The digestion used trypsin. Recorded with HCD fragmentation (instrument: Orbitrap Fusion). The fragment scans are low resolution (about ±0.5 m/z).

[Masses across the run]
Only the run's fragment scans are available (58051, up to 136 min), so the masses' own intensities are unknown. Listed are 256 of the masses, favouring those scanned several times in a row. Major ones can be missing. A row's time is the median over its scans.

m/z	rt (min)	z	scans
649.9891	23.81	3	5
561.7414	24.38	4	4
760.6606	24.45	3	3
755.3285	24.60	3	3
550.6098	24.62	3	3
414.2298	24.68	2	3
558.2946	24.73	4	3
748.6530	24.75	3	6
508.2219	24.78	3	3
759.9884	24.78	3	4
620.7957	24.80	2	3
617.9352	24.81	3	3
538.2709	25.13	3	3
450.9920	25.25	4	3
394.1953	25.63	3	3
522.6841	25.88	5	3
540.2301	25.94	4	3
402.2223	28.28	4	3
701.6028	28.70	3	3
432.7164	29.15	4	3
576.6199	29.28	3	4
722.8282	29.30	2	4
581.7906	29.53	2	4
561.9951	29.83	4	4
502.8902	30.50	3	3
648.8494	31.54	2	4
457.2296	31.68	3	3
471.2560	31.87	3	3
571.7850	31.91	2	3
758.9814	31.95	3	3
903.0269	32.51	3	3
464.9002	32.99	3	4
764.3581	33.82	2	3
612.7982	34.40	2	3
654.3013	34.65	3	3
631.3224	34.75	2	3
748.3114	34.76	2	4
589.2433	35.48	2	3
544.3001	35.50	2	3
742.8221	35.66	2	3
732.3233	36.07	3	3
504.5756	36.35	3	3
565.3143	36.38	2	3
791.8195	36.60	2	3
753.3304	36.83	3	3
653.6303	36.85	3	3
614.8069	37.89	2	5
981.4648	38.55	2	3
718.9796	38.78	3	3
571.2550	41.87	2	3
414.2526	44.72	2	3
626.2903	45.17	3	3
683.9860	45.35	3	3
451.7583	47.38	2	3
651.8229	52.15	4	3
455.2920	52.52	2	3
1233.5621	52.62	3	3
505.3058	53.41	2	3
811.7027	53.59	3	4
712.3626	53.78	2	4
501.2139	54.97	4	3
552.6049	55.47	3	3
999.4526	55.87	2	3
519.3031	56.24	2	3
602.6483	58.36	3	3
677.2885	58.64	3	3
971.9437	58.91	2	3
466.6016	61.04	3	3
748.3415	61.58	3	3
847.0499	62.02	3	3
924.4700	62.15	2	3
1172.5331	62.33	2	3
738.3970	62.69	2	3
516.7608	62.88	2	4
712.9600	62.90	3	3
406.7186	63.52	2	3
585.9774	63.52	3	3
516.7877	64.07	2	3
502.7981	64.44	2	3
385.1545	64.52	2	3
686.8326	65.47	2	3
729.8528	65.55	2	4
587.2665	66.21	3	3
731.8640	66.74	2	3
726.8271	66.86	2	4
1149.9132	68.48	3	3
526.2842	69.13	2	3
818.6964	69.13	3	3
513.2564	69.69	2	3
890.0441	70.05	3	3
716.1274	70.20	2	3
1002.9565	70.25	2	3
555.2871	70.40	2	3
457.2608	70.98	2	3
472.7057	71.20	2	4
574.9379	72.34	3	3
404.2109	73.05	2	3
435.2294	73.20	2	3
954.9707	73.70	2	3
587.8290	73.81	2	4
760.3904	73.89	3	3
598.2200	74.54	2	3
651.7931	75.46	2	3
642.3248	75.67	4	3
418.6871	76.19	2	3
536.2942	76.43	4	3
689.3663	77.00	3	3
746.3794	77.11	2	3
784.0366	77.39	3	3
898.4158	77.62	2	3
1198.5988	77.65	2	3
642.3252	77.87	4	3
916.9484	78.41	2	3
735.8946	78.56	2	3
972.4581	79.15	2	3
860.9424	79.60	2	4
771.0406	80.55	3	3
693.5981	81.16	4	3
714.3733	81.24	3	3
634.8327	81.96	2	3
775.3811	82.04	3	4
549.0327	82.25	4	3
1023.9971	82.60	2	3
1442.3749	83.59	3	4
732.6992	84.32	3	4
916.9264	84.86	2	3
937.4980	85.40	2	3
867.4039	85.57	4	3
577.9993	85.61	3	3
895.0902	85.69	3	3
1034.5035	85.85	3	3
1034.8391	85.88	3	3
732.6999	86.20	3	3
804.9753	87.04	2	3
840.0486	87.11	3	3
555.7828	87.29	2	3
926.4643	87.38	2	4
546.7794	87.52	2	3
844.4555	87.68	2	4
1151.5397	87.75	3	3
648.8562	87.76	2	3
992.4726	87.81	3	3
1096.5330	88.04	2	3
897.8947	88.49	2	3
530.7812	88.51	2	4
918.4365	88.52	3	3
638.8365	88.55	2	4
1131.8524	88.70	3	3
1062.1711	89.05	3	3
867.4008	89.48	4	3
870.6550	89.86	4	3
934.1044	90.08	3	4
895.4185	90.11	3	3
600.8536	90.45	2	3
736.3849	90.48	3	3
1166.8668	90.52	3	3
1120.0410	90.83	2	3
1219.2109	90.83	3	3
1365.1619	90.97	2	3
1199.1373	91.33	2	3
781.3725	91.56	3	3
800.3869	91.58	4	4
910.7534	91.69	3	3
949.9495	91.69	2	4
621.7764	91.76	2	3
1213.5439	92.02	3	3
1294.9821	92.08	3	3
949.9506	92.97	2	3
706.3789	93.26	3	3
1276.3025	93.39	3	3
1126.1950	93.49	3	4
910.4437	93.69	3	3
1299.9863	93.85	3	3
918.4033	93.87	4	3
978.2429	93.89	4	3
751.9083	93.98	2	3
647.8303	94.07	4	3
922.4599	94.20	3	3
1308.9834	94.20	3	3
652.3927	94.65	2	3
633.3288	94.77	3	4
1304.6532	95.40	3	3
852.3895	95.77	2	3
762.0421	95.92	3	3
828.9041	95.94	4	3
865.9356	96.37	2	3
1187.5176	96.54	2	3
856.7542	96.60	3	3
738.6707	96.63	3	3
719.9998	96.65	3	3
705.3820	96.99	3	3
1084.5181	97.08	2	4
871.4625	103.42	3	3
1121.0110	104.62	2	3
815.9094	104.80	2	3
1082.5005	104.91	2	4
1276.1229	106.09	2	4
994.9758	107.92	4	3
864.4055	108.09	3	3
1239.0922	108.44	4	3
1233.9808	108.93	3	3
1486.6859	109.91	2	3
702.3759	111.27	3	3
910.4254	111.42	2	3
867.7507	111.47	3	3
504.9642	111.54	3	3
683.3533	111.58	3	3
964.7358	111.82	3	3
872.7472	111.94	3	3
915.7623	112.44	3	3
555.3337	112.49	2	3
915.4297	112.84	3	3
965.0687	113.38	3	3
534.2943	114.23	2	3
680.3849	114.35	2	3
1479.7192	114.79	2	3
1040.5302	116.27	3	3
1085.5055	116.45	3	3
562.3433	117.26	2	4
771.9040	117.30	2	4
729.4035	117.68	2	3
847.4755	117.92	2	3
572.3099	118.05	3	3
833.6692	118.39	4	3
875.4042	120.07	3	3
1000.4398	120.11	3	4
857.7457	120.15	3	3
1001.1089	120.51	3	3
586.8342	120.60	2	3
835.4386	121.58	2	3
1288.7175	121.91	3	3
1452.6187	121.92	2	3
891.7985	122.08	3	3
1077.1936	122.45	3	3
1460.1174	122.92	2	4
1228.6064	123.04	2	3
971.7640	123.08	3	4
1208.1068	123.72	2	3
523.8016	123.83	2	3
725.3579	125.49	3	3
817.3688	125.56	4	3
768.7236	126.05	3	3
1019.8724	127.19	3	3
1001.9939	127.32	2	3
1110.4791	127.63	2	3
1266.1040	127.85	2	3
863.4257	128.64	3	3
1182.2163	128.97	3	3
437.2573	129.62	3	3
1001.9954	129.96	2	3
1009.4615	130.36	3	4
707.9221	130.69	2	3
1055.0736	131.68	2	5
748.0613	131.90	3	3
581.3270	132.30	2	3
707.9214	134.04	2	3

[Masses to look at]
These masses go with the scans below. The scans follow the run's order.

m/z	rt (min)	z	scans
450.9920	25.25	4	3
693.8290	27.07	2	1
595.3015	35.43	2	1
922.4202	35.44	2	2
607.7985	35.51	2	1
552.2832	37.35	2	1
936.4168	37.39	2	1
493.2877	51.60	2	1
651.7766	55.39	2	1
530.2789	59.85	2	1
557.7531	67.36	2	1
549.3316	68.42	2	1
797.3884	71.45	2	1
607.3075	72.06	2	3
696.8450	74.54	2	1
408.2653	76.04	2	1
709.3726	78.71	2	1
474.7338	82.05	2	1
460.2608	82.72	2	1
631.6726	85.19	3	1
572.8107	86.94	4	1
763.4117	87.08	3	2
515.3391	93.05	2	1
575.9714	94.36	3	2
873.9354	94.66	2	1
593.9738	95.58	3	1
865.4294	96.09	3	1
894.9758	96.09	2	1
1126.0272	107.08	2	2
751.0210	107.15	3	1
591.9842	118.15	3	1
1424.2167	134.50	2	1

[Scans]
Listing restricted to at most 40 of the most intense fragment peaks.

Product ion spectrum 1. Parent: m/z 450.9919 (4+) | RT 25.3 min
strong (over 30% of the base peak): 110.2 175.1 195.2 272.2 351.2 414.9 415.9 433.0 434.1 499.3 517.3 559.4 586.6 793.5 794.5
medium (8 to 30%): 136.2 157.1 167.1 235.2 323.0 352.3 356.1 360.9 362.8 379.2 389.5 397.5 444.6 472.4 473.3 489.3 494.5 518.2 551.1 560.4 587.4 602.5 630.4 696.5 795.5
Marked peaks:
175.1 → y1 +R
559.4 → y5
696.5 → y6 +H
793.5 → y7 +P
397.5 → y7++
494.5 → y9++ +GH
551.1 → y10++ +I
586.6 → y11++ +A
272.2 → b2 +RN(deam)
517.3 → b5 +GST
630.4 → b6 +I
351.2 → b7++ +A
414.9 → b12+++
499.3 → b5-H2O
489.3 → a5
110.2 → imm(H)
560.4 → y5 isotope
794.5 → y7 isotope
Call: RN(deam)GSTIAIGHPHPSTVR
Match confidence: 0.95
Other candidates: none in contention

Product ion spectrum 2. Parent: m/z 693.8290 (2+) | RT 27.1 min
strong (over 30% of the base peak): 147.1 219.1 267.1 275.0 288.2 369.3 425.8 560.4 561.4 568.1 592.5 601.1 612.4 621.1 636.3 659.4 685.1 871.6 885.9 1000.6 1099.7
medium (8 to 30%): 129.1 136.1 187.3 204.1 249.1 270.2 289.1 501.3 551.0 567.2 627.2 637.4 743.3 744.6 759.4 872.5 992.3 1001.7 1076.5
Marked peaks:
147.1 → y1 +K
204.1 → y2 +G
275.0 → y3 +A
743.3 → y7
871.6 → y8 +K
1000.6 → y9 +E
1099.7 → y10 +V
601.1 → y11++ +T
636.3 → y12++ +A
187.3 → b2 +DA
288.2 → b3 +T
759.4 → b7
592.5 → b11++
621.1 → b12++ +G
129.1 → y1-H2O
270.2 → b3-H2O
369.3 → b4-H2O
627.2 → b6-NH3 or y12-H2O++
685.1 → prec-H2O++
872.5 → y8 isotope
1001.7 → y9 isotope
Call: DATVEKDESHAGK
Match confidence: 0.99
Other candidates: none in contention

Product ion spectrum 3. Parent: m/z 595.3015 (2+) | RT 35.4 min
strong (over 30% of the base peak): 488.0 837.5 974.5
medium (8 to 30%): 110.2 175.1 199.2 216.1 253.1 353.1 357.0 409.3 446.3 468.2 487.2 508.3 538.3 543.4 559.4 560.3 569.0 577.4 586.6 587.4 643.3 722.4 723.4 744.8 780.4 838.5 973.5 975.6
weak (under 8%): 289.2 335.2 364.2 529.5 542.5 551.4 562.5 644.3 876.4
Marked peaks:
175.1 → y1 +R
446.3 → y4 +ALS
559.4 → y5 +I
722.4 → y6 +Y
837.5 → y7 +D
974.5 → y8 +H
488.0 → y8++
216.1 → b2 +SQ
353.1 → b3 +H
468.2 → b4 +D
508.3 → b9++
199.2 → b2-NH3
335.2 → b3-H2O
586.6 → prec-H2O++
110.2 → imm(H)
723.4 → y6 isotope
838.5 → y7 isotope
975.6 → y8 isotope
Call: SQHDYIALSR
Match confidence: 0.99
Other candidates: none in contention

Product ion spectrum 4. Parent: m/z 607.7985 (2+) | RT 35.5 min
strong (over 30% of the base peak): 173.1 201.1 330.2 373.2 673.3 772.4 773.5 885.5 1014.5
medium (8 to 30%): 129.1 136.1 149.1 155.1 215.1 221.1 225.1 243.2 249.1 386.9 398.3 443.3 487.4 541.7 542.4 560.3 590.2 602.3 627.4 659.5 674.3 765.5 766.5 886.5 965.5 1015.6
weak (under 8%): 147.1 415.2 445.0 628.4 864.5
Marked peaks:
147.1 → y1 +K
373.2 → y3 +PE
487.4 → y4 +N
602.3 → y5 +S(fo)
673.3 → y6 +A
772.4 → y7 +V
386.9 → y7++
885.5 → y8 +I
1014.5 → y9 +E
201.1 → b2 +AE
330.2 → b3 +E
443.3 → b4 +I
542.4 → b5 +V
129.1 → y1-H2O
173.1 → a2
415.2 → a4
674.3 → y6 isotope
773.5 → y7 isotope
886.5 → y8 isotope
1015.6 → y9 isotope
Call: AEEIVAS(fo)NPEK
Match confidence: 0.90
Other candidates: none in contention

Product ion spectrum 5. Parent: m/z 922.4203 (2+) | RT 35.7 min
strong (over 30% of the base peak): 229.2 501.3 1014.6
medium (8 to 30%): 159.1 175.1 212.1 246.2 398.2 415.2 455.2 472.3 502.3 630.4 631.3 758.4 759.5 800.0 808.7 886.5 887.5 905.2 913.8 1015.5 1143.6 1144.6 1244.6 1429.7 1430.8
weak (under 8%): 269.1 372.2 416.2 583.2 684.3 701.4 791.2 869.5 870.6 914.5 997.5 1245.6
Marked peaks:
175.1 → y1 +R
246.2 → y2 +A
501.3 → y5 +PSA
630.4 → y6 +E
758.4 → y7 +Q
886.5 → y8 +Q
1014.6 → y9 +Q
1143.6 → y10 +E
1244.6 → y11 +T
1429.7 → y13 +GQ
808.7 → y14++ +W
229.2 → b2 +NN
415.2 → b3 +W
472.3 → b4 +G
701.4 → b6 +QT
869.5 → y8-NH3
997.5 → y9-NH3
212.1 → b2-NH3
398.2 → b3-NH3
455.2 → b4-NH3
583.2 → b5-NH3
684.3 → b6-NH3
913.8 → prec-H2O++
159.1 → imm(W)
416.2 → b3 isotope
502.3 → y5 isotope
631.3 → y6 isotope
759.5 → y7 isotope
887.5 → y8 isotope
1015.5 → y9 isotope
1144.6 → y10 isotope
1245.6 → y11 isotope
1430.8 → y13 isotope
Call: NNWGQTEQQQEPSAAR
Match confidence: 0.99
Other candidates: none in contention

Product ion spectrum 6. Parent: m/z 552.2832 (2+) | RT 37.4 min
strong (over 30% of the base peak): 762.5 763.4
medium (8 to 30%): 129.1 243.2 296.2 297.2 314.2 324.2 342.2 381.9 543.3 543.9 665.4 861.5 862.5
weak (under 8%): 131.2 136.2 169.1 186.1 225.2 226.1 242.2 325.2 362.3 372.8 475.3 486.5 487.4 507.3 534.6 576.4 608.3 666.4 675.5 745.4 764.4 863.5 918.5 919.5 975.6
Marked peaks:
507.3 → y4
608.3 → y5 +T
665.4 → y6 +G
762.5 → y7 +P
381.9 → y7++
861.5 → y8 +V
918.5 → y9 +G
975.6 → y10 +G
186.1 → b2 +QG
243.2 → b3 +G
342.2 → b4 +V
745.4 → y7-NH3
169.1 → b2-NH3
225.2 → b3-H2O
324.2 → b4-H2O
314.2 → a4
543.3 → prec-H2O++
666.4 → y6 isotope
763.4 → y7 isotope
Call: QGGVPGTFANR
Match confidence: 0.99
Other candidates: none in contention

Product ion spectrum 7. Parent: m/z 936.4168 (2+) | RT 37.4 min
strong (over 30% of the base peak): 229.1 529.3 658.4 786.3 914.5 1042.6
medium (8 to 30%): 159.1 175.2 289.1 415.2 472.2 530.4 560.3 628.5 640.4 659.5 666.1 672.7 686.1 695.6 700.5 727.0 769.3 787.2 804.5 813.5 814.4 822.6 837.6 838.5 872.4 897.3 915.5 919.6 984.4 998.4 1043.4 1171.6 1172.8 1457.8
Relative to scan 5, the neutral mass is about 27.99 Da heavier. Shared peaks include that scan's b2, b3, b4 and y1. Shifted by that mass: that scan's y5 to 529.3, y6 to 658.4, y7 to 786.3, y8 to 914.5, y9 to 1042.6.
Marked peaks:
175.2 → y1 +R
529.3 → y5
658.4 → y6 +E
786.3 → y7 +Q
914.5 → y8 +Q
1042.6 → y9 +Q
1171.6 → y10 +E
1457.8 → y13 +GQT
822.6 → y14++ +W
229.1 → b2 +NN
415.2 → b3 +W
472.2 → b4 +G
640.4 → y6-H2O
769.3 → y7-NH3
813.5 → b7-NH3 or y14-H2O++
159.1 → imm(W)
530.4 → y5 isotope
787.2 → y7 isotope
915.5 → y8 isotope
1043.4 → y9 isotope
1172.8 → y10 isotope
Call: NNWGQTEQQQEPS(fo)AAR
Match confidence: 0.85
Other candidates: none in contention

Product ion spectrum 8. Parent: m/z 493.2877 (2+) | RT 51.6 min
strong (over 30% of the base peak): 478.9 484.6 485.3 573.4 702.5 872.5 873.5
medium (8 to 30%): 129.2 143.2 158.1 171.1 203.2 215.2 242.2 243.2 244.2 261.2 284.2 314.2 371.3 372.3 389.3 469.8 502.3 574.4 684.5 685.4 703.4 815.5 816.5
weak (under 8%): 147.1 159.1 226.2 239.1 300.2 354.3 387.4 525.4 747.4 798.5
Marked peaks:
147.1 → y1 +K
261.2 → y2 +N
389.3 → y3 +Q
502.3 → y4 +L
573.4 → y5 +A
702.5 → y6 +E
815.5 → y7 +I
872.5 → y8 +G
171.1 → b2 +IG
284.2 → b3 +I
129.2 → y1-H2O
243.2 → y2-H2O
371.3 → y3-H2O
372.3 → y3-NH3
684.5 → y6-H2O
798.5 → y7-NH3
143.2 → a2
484.6 → prec-H2O++
574.4 → y5 isotope
703.4 → y6 isotope
816.5 → y7 isotope
873.5 → y8 isotope
Call: IGIEALQNK
Match confidence: 0.99
Other candidates: none in contention

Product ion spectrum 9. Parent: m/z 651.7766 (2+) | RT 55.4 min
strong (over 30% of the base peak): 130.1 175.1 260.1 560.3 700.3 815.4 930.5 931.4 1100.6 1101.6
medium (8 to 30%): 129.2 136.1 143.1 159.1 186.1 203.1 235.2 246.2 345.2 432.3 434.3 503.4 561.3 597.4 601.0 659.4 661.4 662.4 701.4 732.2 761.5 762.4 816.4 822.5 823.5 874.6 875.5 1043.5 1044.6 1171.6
Marked peaks:
246.2 → y2 +AR
434.3 → y4 +TS
597.4 → y5 +Y
700.3 → y6 +C
815.4 → y7 +D
930.5 → y8 +D
1043.5 → y9 +I
1100.6 → y10 +G
1171.6 → y11 +A
203.1 → b2 +MA
260.1 → b3 +G
186.1 → b2-NH3
345.2 → a4
175.1 → a2 or y1
136.1 → imm(Y)
701.4 → y6 isotope
816.4 → y7 isotope
931.4 → y8 isotope
1044.6 → y9 isotope
1101.6 → y10 isotope
Call: MAGIDDCYTSAR
Match confidence: 0.90
Other candidates: none in contention

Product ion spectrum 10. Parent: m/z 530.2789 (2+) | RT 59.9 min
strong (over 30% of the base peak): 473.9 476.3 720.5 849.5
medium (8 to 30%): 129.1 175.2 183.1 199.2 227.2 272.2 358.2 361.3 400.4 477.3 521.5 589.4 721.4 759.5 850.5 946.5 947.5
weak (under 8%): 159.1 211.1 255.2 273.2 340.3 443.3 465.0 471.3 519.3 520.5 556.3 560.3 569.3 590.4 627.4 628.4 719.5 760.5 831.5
Marked peaks:
175.2 → y1 +R
361.3 → y3 +SV
476.3 → y4 +N(deam)
589.4 → y5 +I
720.5 → y6 +M
849.5 → y7 +E
946.5 → y8 +P
473.9 → y8++
211.1 → b2 +LP
340.3 → b3 +E
471.3 → b4 +M
831.5 → y7-H2O
183.1 → a2
443.3 → a4
556.3 → a5
521.5 → prec-H2O++
477.3 → y4 isotope
590.4 → y5 isotope
721.4 → y6 isotope
850.5 → y7 isotope
947.5 → y8 isotope
Call: LPEMIN(deam)SVR
Match confidence: 0.99
Other candidates: none in contention

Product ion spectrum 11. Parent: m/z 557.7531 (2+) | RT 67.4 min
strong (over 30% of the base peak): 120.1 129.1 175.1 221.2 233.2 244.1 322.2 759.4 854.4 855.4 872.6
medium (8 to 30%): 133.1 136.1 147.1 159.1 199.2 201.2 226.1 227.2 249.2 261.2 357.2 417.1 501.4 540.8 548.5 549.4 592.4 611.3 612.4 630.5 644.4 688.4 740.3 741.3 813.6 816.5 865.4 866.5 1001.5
Marked peaks:
175.1 → y1 +R
322.2 → y2 +F
611.3 → y5 +CAD
740.3 → y6 +E
854.4 → y7 +N
1001.5 → y8 +F
501.4 → y8++
261.2 → b2 +LF
357.2 → b3-H2O
233.2 → a2
120.1 → imm(F)
855.4 → y7 isotope
Call: LFNECADFR
Match confidence: 0.90
Other candidates: none in contention

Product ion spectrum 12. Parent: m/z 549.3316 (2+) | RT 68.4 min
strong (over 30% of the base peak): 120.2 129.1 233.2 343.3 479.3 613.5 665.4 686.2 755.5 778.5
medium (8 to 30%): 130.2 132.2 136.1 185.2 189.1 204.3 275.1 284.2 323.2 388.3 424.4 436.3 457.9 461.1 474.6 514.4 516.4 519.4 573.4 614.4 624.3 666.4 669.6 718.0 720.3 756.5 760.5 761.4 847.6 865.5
Marked peaks:
132.2 → y1 +L
233.2 → y2 +T
755.5 → y7
343.3 → b3 +KLT
665.4 → b6 +PPQ
778.5 → b7 +I
865.5 → b8 +S
519.4 → b5-H2O
760.5 → b7-H2O
847.6 → b8-H2O
666.4 → b6 isotope
756.5 → y7 isotope
761.4 → b7-H2O isotope
Call: KLTPPQISTL
Match confidence: 0.99
Other candidates: none in contention

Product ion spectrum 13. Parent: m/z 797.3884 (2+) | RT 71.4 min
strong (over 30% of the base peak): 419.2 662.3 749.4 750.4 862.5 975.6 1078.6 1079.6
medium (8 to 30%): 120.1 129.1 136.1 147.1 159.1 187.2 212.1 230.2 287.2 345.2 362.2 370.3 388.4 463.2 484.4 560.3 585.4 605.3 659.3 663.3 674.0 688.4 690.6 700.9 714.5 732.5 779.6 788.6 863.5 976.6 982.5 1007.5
Marked peaks:
147.1 → y1 +K
362.2 → y3 +NT
419.2 → y4 +G
605.3 → y5 +W
662.3 → y6 +G
749.4 → y7 +S
862.5 → y8 +I
975.6 → y9 +L
1078.6 → y10 +C
230.2 → b3 +ASA
287.2 → b4 +G
129.1 → y1-H2O
345.2 → y3-NH3
212.1 → b3-H2O
370.3 → b5-H2O
788.6 → prec-H2O++
663.3 → y6 isotope
750.4 → y7 isotope
863.5 → y8 isotope
976.6 → y9 isotope
1079.6 → y10 isotope
Call: ASAGTQCLISGWGNTK
Match confidence: 0.90
Other candidates: none in contention

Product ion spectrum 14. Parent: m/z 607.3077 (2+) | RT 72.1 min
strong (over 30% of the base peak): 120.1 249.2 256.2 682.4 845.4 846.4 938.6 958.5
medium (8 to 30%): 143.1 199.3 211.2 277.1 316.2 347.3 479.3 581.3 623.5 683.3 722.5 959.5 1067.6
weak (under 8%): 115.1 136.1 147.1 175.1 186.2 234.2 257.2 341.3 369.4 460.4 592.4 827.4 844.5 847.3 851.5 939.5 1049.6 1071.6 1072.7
Marked peaks:
175.1 → y1 +R
581.3 → y5
682.4 → y6 +T
845.4 → y7 +Y
958.5 → y8 +I
1071.6 → y9 +L
143.1 → b2 +AA
256.2 → b3 +L
369.4 → b4 +I
460.4 → y4-H2O
827.4 → y7-H2O
115.1 → a2
341.3 → a4
136.1 → imm(Y)
683.3 → y6 isotope
846.4 → y7 isotope
959.5 → y8 isotope
Call: AALIYTCTVCR
Match confidence: 0.90
Other candidates: none in contention

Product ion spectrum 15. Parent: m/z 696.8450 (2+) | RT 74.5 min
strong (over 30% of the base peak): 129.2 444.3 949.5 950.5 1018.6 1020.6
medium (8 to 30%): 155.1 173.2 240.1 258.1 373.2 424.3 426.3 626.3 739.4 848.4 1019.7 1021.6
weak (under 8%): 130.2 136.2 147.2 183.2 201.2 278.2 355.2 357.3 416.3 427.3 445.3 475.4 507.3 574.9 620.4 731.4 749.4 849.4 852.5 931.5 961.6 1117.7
Marked peaks:
147.2 → y1 +K
424.3 → y4 +SSC
626.3 → y6 +SD
739.4 → y7 +L
852.5 → y8 +I
949.5 → y9 +P
475.4 → y9++
1020.6 → y10 +A
574.9 → y11++ +K
373.2 → b3 +[+27.9949]-CLK
444.3 → b4 +A
129.2 → y1-H2O
931.5 → y9-H2O
355.2 → b3-H2O
426.3 → b4-H2O
749.4 → b7-H2O
416.3 → a4
445.3 → b4 isotope
950.5 → y9 isotope
1021.6 → y10 isotope
Call: [+27.9949]-CLKAPILSDSSCK
Match confidence: 0.35
Other candidates: none in contention

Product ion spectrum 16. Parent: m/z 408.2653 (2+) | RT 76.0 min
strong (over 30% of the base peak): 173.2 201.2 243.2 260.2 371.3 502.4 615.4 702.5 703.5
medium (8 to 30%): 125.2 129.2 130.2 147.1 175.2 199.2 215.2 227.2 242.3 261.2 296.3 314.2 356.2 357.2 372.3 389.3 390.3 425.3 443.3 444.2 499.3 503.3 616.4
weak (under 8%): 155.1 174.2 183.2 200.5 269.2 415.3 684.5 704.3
Marked peaks:
147.1 → y1 +K
260.2 → y2 +L
389.3 → y3 +E
502.4 → y4 +L
615.4 → y5 +L
702.5 → y6 +S
201.2 → b2 +LS
314.2 → b3 +L
129.2 → y1-H2O
242.3 → y2-H2O
371.3 → y3-H2O
684.5 → y6-H2O
183.2 → b2-H2O
296.3 → b3-H2O
173.2 → a2
372.3 → y3-H2O isotope
390.3 → y3 isotope
503.3 → y4 isotope
616.4 → y5 isotope
703.5 → y6 isotope
Call: LSLLELK
Match confidence: 0.90
Other candidates: LSLELLK, probability 0.05

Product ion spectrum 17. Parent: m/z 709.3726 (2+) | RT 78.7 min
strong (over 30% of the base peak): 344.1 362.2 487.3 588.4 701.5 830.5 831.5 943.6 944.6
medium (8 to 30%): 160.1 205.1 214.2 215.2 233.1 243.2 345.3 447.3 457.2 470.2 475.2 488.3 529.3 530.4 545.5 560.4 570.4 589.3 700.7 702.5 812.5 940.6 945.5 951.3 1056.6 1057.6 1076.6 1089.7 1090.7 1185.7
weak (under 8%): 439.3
Marked peaks:
487.3 → y4
701.5 → y6 +LT
830.5 → y7 +E
943.6 → y8 +L
1056.6 → y9 +L
1185.7 → y10 +E
233.1 → b2 +MT
362.2 → b3 +E
475.2 → b4 +L
470.2 → y4-NH3
215.2 → b2-H2O
344.1 → b3-H2O
457.2 → b4-H2O
205.1 → a2
447.3 → a4
560.4 → a5
570.4 → b5-H2O or y5-H2O
588.4 → y5 or b5
812.5 → b7-H2O or y7-H2O
700.7 → prec-H2O++
488.3 → y4 isotope
702.5 → y6 isotope
831.5 → y7 isotope
944.6 → y8 isotope
1057.6 → y9 isotope
Call: MTELLELTPQSR
Match confidence: 0.99
Other candidates: none in contention

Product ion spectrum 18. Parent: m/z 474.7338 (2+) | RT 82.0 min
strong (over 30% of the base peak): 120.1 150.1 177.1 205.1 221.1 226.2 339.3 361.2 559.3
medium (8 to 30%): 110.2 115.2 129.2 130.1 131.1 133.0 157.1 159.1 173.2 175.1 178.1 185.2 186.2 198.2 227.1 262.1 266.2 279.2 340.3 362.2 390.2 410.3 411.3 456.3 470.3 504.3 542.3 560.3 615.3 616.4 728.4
Marked peaks:
150.1 → y1 +M
221.1 → y2 +A
559.3 → y5 +PQL
205.1 → b2 +GF
262.1 → b3 +G
390.2 → b4 +Q
615.3 → b6 +PQ
728.4 → b7 +L
470.3 → b5-NH3
177.1 → a2
120.1 → imm(F)
560.3 → y5 isotope
616.4 → b6 isotope
Call: GFGQPQLAM
Match confidence: 0.99
Other candidates: none in contention

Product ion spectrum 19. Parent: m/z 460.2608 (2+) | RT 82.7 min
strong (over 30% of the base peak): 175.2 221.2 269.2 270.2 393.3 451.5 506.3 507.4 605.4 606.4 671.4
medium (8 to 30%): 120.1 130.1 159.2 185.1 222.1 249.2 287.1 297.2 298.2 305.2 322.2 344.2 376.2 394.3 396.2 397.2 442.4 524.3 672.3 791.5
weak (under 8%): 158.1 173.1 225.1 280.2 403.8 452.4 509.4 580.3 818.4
Marked peaks:
175.2 → y1 +R
322.2 → y2 +F
393.3 → y3 +A
506.3 → y4 +L
605.4 → y5 +V
791.5 → y6 +W
158.1 → y1-NH3
305.2 → y2-NH3
376.2 → y3-NH3
297.2 → b2-H2O
396.2 → b3-H2O
397.2 → b3-NH3
509.4 → b4-H2O
580.3 → b5-H2O
287.1 → a2
451.5 → prec-H2O++
120.1 → imm(F)
159.2 → imm(W)
394.3 → y3 isotope
507.4 → y4 isotope
606.4 → y5 isotope
Call: QWVLAFR
Match confidence: 0.99
Other candidates: none in contention

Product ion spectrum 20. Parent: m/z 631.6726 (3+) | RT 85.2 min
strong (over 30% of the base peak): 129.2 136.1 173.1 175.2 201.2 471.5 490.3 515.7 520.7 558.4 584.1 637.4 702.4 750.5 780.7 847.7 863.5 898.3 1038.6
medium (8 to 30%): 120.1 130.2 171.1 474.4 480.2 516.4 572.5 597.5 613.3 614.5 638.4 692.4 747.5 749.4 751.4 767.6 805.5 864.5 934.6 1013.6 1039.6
Marked peaks:
175.2 → y1 +R
474.4 → y4 +DAL
637.4 → y5 +Y
750.5 → y6 +L
863.5 → y7 +I
934.6 → y8 +A
490.3 → b3 +RFW
480.2 → b7++
515.7 → b8++ +A
572.5 → b9++ +I
471.5 → b7-H2O++
1013.6 → b8-NH3
129.2 → a1
702.4 → b5 or y12++
120.1 → imm(F)
136.1 → imm(Y)
638.4 → y5 isotope
751.4 → y6 isotope
Call: RFWPDKEAILYDALR
Match confidence: 0.99
Other candidates: none in contention

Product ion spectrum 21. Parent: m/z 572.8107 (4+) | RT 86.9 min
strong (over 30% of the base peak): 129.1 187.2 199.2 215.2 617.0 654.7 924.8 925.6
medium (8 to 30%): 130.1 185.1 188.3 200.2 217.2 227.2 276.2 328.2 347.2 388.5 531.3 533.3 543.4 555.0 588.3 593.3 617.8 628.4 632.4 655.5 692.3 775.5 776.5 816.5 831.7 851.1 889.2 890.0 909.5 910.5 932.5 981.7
Marked peaks:
276.2 → y2 +KE
347.2 → y3 +A
531.3 → y5 +AI
775.5 → y7 +PF
388.5 → y7++
831.7 → y15++
555.0 → y15+++
889.2 → y16++ +D
593.3 → y16+++
924.8 → y17++ +A
617.0 → y17+++
654.7 → y18+++ +I
692.3 → y19+++ +I
215.2 → b2 +DV
328.2 → b3 +I
187.2 → a2
Call: DVIIADCGKIEVEKPFAIAKE
Match confidence: 0.90
Other candidates: none in contention

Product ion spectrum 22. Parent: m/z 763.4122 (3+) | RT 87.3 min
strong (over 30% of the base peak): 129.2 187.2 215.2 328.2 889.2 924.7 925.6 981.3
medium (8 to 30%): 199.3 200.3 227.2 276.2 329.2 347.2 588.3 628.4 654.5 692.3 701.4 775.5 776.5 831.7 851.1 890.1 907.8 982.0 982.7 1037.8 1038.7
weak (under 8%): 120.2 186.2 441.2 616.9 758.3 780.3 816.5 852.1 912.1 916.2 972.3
Same neutral mass as scan 21, at another charge and at about the same time. Shared peaks include that scan's y3, y7, y15++, y16++, y17++, y17+++, y18+++ and y19+++.
Marked peaks:
276.2 → y2 +KE
347.2 → y3 +A
775.5 → y7
780.3 → y14++
831.7 → y15++ +C
889.2 → y16++ +D
924.7 → y17++ +A
616.9 → y17+++
981.3 → y18++ +I
654.5 → y18+++
1037.8 → y19++ +I
692.3 → y19+++
215.2 → b2 +DV
328.2 → b3 +I
441.2 → b4 +I
187.2 → a2
120.2 → imm(F)
776.5 → y7 isotope
Call: DVIIADCGKIEVEKPFAIAKE
Match confidence: 0.90
Other candidates: none in contention

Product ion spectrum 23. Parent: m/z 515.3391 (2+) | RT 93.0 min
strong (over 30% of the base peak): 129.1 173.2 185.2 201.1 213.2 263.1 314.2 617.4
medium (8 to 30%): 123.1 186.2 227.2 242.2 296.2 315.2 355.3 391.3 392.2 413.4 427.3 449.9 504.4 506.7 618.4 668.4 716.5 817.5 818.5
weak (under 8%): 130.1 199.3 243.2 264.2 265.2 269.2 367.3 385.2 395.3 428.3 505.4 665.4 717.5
Marked peaks:
263.1 → y2 +PF
391.3 → y3 +K
504.4 → y4 +I
617.4 → y5 +I
716.5 → y6 +V
817.5 → y7 +T
213.2 → b2 +LV
314.2 → b3 +T
413.4 → b4 +V
449.9 → y8-H2O++
296.2 → b3-H2O
395.3 → b4-H2O
185.2 → a2
385.2 → a4
392.2 → y3 isotope
505.4 → y4 isotope
618.4 → y5 isotope
717.5 → y6 isotope
818.5 → y7 isotope
Call: LVTVIIKPF
Match confidence: 0.99
Other candidates: none in contention

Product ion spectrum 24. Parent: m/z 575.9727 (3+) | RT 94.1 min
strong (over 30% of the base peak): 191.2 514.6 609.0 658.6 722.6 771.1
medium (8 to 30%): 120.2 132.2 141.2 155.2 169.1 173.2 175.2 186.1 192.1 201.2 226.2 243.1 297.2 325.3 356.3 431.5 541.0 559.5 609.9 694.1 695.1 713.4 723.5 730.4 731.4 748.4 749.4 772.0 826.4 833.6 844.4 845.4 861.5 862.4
Marked peaks:
175.2 → y1 +R
559.5 → y10++
609.0 → y11++ +V
658.6 → y12++ +V
694.1 → y13++ +A
722.6 → y14++ +G
771.1 → y15++ +P
514.6 → y15+++
186.1 → b2 +AN
169.1 → b2-NH3
Call: ANPGAVVVAIICDRGDR
Match confidence: 0.90
Other candidates: none in contention

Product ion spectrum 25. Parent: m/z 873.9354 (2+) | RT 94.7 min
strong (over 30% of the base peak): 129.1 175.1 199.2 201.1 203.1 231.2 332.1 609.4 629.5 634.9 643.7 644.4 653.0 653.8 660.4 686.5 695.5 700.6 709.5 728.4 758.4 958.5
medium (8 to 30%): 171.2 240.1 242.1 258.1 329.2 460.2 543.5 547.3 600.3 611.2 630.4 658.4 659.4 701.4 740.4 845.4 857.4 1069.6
Marked peaks:
231.2 → y2 +VL
958.5 → y9
644.4 → y12++ +SLE
203.1 → b2 +MA
332.1 → b3 +E
460.2 → b4 +Q
547.3 → b5 +S
660.4 → b6 +L
609.4 → b11++
653.0 → b12++ +S
709.5 → b13++ +L
1069.6 → y10-H2O
175.1 → a2
Call: MAEQSLEAGHYSLVVL
Match confidence: 0.90
Other candidates: none in contention

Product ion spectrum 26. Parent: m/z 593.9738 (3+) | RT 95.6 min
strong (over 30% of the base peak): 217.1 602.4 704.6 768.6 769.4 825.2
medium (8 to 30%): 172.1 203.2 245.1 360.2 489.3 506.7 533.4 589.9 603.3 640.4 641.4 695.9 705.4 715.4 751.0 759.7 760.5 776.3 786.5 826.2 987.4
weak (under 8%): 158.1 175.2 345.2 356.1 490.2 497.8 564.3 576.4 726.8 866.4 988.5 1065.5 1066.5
Marked peaks:
175.2 → y1 +R
360.2 → y3 +QG
489.3 → y4 +E
786.5 → y7 +ALL
640.4 → y11++
704.6 → y12++ +Q
768.6 → y13++ +Q
825.2 → y14++ +L
245.1 → b2 +ML
866.4 → b7
497.8 → b8++ +Q
158.1 → y1-NH3
356.1 → b3-NH3
217.1 → a2
345.2 → a3
533.4 → y9++ or b9++
589.9 → y10++ or b10++
602.4 → y5 or b5
715.4 → y6 or b6
490.2 → y4 isotope
Call: MLQQTIEQALLEQGR plus a sodium ion in place of a proton (+21.982 Da), site not determined
Match confidence: 0.90
Other candidates: none in contention

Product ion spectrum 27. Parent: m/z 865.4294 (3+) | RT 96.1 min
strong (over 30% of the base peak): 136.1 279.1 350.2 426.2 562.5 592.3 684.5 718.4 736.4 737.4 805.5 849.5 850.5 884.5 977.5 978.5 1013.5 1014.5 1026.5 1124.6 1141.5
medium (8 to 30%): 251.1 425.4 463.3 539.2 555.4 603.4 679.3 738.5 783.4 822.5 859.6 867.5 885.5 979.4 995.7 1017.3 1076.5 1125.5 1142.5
Marked peaks:
426.2 → y4
555.4 → y5 +E
783.4 → y7 +VE
884.5 → y8 +T
1013.5 → y9 +E
1141.5 → y10 +Q
279.1 → b2 +(fo)-LH
350.2 → b3 +A
463.3 → b4 +L
592.3 → b5 +E
679.3 → b6 +S
736.4 → b7 +G
849.5 → b8 +I
425.4 → b8++
977.5 → b9 +Q
1076.5 → b10 +V
867.5 → y8-NH3
1124.6 → y10-NH3
251.1 → a2
718.4 → b7-H2O or b13-H2O++
859.6 → prec-H2O+++
136.1 → imm(Y)
737.4 → b7 isotope
885.5 → y8 isotope
978.5 → b9 isotope
1014.5 → y9 isotope
1125.5 → y10-NH3 isotope
1142.5 → y10 isotope
Call: (fo)-LHALESGIQVDYVQETVEEHAAK
Match confidence: 0.90
Other candidates: none in contention

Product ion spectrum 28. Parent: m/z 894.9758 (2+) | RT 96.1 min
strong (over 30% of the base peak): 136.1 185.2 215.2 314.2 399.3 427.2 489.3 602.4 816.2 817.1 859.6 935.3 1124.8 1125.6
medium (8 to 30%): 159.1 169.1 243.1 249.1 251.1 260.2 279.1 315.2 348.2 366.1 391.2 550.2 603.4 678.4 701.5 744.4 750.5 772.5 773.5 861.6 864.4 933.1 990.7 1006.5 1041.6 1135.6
Marked peaks:
260.2 → y2 +LK
489.3 → y4 +ND
602.4 → y5 +L
701.5 → y6 +V
772.5 → y7 +A
859.6 → y8 +S
1006.5 → y9 +M(ox)
185.2 → b2 +LA
314.2 → b3 +E
427.2 → b4 +I
243.1 → y2-NH3
399.3 → a4
603.4 → y5 isotope
Call: LAEILDQM(ox)SAVLNDLK
Match confidence: 0.99
Other candidates: none in contention

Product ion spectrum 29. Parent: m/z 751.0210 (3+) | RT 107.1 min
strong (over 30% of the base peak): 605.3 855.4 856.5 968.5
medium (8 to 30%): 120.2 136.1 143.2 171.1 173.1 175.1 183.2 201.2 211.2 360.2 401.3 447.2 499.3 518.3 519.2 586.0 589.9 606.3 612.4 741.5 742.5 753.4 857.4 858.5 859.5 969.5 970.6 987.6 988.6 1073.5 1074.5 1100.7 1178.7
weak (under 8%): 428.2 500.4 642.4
Marked peaks:
175.1 → y1 +R
360.2 → y4 +GGA
447.2 → y5 +S
518.3 → y6 +A
605.3 → y7 +S
855.4 → y9 +CF
968.5 → y10 +I
1178.7 → y12 +PL
589.9 → y12++
171.1 → b2 +AV
428.2 → b4 +EQ
499.3 → b5 +A
612.4 → b6 +L
1073.5 → b10
586.0 → b11++ +P
642.4 → b12++ +L
858.5 → b16-H2O++
143.2 → a2
741.5 → b7 or b14-H2O++
120.2 → imm(F)
519.2 → y6 isotope
606.3 → y7 isotope
969.5 → y10 isotope
1074.5 → b10 isotope
Call: AVEQALEDNCPLICFSASGGAR
Match confidence: 0.90
Other candidates: none in contention

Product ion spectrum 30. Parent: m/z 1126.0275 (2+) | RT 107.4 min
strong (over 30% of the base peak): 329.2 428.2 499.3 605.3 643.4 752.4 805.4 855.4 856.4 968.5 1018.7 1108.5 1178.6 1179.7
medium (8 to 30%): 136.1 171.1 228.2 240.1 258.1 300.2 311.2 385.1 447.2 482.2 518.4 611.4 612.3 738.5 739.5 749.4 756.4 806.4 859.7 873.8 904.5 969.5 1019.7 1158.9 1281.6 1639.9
The same neutral mass as scan 29, in a different charge state and at about the same time. Shared peaks include scan 29's b5, b6, y5, y6, y7, y9, y10 and y12.
Marked peaks:
447.2 → y5
518.4 → y6 +A
605.3 → y7 +S
752.4 → y8 +F
855.4 → y9 +C
968.5 → y10 +I
1178.6 → y12 +PL
1281.6 → y13 +C
1639.9 → y16 +EDN
171.1 → b2 +AV
300.2 → b3 +E
428.2 → b4 +Q
499.3 → b5 +A
612.3 → b6 +L
228.2 → y2-H2O
482.2 → b5-NH3
969.5 → y10 isotope
1179.7 → y12 isotope
Call: AVEQALEDNCPLICFSASGGAR
Match confidence: 0.90
Other candidates: none in contention

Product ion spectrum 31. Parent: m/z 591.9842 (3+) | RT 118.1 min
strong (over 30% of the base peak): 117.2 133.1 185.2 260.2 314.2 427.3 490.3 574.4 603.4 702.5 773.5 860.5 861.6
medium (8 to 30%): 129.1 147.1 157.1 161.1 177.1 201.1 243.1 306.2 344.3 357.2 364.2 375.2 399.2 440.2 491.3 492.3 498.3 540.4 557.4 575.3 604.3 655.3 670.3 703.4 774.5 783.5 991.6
Relative to scan 28, this peptide measures about 15.01 Da lighter. Recurring here: that scan's b2, b3, b4 and y2. Shifted by that mass: that scan's y9 to 991.6.
Marked peaks:
147.1 → y1 +K
260.2 → y2 +L
375.2 → y3 +D
490.3 → y4 +N(deam)
603.4 → y5 +L
702.5 → y6 +V
773.5 → y7 +A
860.5 → y8 +S
991.6 → y9 +M
185.2 → b2 +LA
314.2 → b3 +E
427.3 → b4 +I
540.4 → b5 +L
655.3 → b6 +D
783.5 → b7 +Q
129.1 → y1-H2O
357.2 → y3-H2O
157.1 → a2
491.3 → y4 isotope
604.3 → y5 isotope
703.4 → y6 isotope
774.5 → y7 isotope
861.6 → y8 isotope
Call: LAEILDQMSAVLN(deam)DLK
Match confidence: 0.99
Other candidates: none in contention

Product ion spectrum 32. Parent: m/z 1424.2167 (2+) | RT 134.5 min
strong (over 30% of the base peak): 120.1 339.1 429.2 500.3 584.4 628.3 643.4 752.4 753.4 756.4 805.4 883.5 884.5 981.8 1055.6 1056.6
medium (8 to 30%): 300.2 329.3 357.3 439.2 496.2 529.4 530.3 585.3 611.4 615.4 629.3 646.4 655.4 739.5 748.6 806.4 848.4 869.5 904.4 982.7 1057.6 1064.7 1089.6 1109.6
Marked peaks:
584.4 → y5
655.4 → y6 +A
752.4 → y7 +P
883.5 → y8 +M
1055.6 → y10 +GD
300.2 → b3 +EGL
646.4 → b6 +FQA
357.3 → y3-NH3
429.2 → b4-H2O
628.3 → b6-H2O
120.1 → imm(F)
585.3 → y5 isotope
Call: EGLFQAAEGGTLFLDEIGDMPAPLQVK at M+1
Match confidence: 0.90
Other candidates: none in contention

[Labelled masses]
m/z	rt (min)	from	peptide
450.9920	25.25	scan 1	RN(deam)GSTIAIGHPHPSTVR
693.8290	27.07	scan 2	DATVEKDESHAGK
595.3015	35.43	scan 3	SQHDYIALSR
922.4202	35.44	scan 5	NNWGQTEQQQEPSAAR
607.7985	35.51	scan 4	AEEIVAS(fo)NPEK
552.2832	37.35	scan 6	QGGVPGTFANR
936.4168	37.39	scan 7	NNWGQTEQQQEPS(fo)AAR
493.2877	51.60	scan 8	IGIEALQNK
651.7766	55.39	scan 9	MAGIDDCYTSAR
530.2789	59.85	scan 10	LPEMIN(deam)SVR
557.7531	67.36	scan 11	LFNECADFR
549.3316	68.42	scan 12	KLTPPQISTL
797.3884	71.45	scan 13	ASAGTQCLISGWGNTK
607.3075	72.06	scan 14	AALIYTCTVCR
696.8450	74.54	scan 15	[+27.9949]-CLKAPILSDSSCK (only a guess)
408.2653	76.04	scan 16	LSLLELK
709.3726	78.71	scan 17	MTELLELTPQSR
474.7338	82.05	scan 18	GFGQPQLAM
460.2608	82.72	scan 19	QWVLAFR
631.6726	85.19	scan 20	RFWPDKEAILYDALR
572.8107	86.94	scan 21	DVIIADCGKIEVEKPFAIAKE
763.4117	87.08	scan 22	DVIIADCGKIEVEKPFAIAKE
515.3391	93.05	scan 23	LVTVIIKPF
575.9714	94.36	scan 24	ANPGAVVVAIICDRGDR
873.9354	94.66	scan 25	MAEQSLEAGHYSLVVL
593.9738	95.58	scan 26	MLQQTIEQALLEQGR plus a sodium ion in place of a proton (+21.982 Da), site not determined
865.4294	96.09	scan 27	(fo)-LHALESGIQVDYVQETVEEHAAK
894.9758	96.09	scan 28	LAEILDQM(ox)SAVLNDLK
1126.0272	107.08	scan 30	AVEQALEDNCPLICFSASGGAR
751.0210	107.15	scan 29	AVEQALEDNCPLICFSASGGAR
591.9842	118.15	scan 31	LAEILDQMSAVLN(deam)DLK
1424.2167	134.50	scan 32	EGLFQAAEGGTLFLDEIGDMPAPLQVK at M+1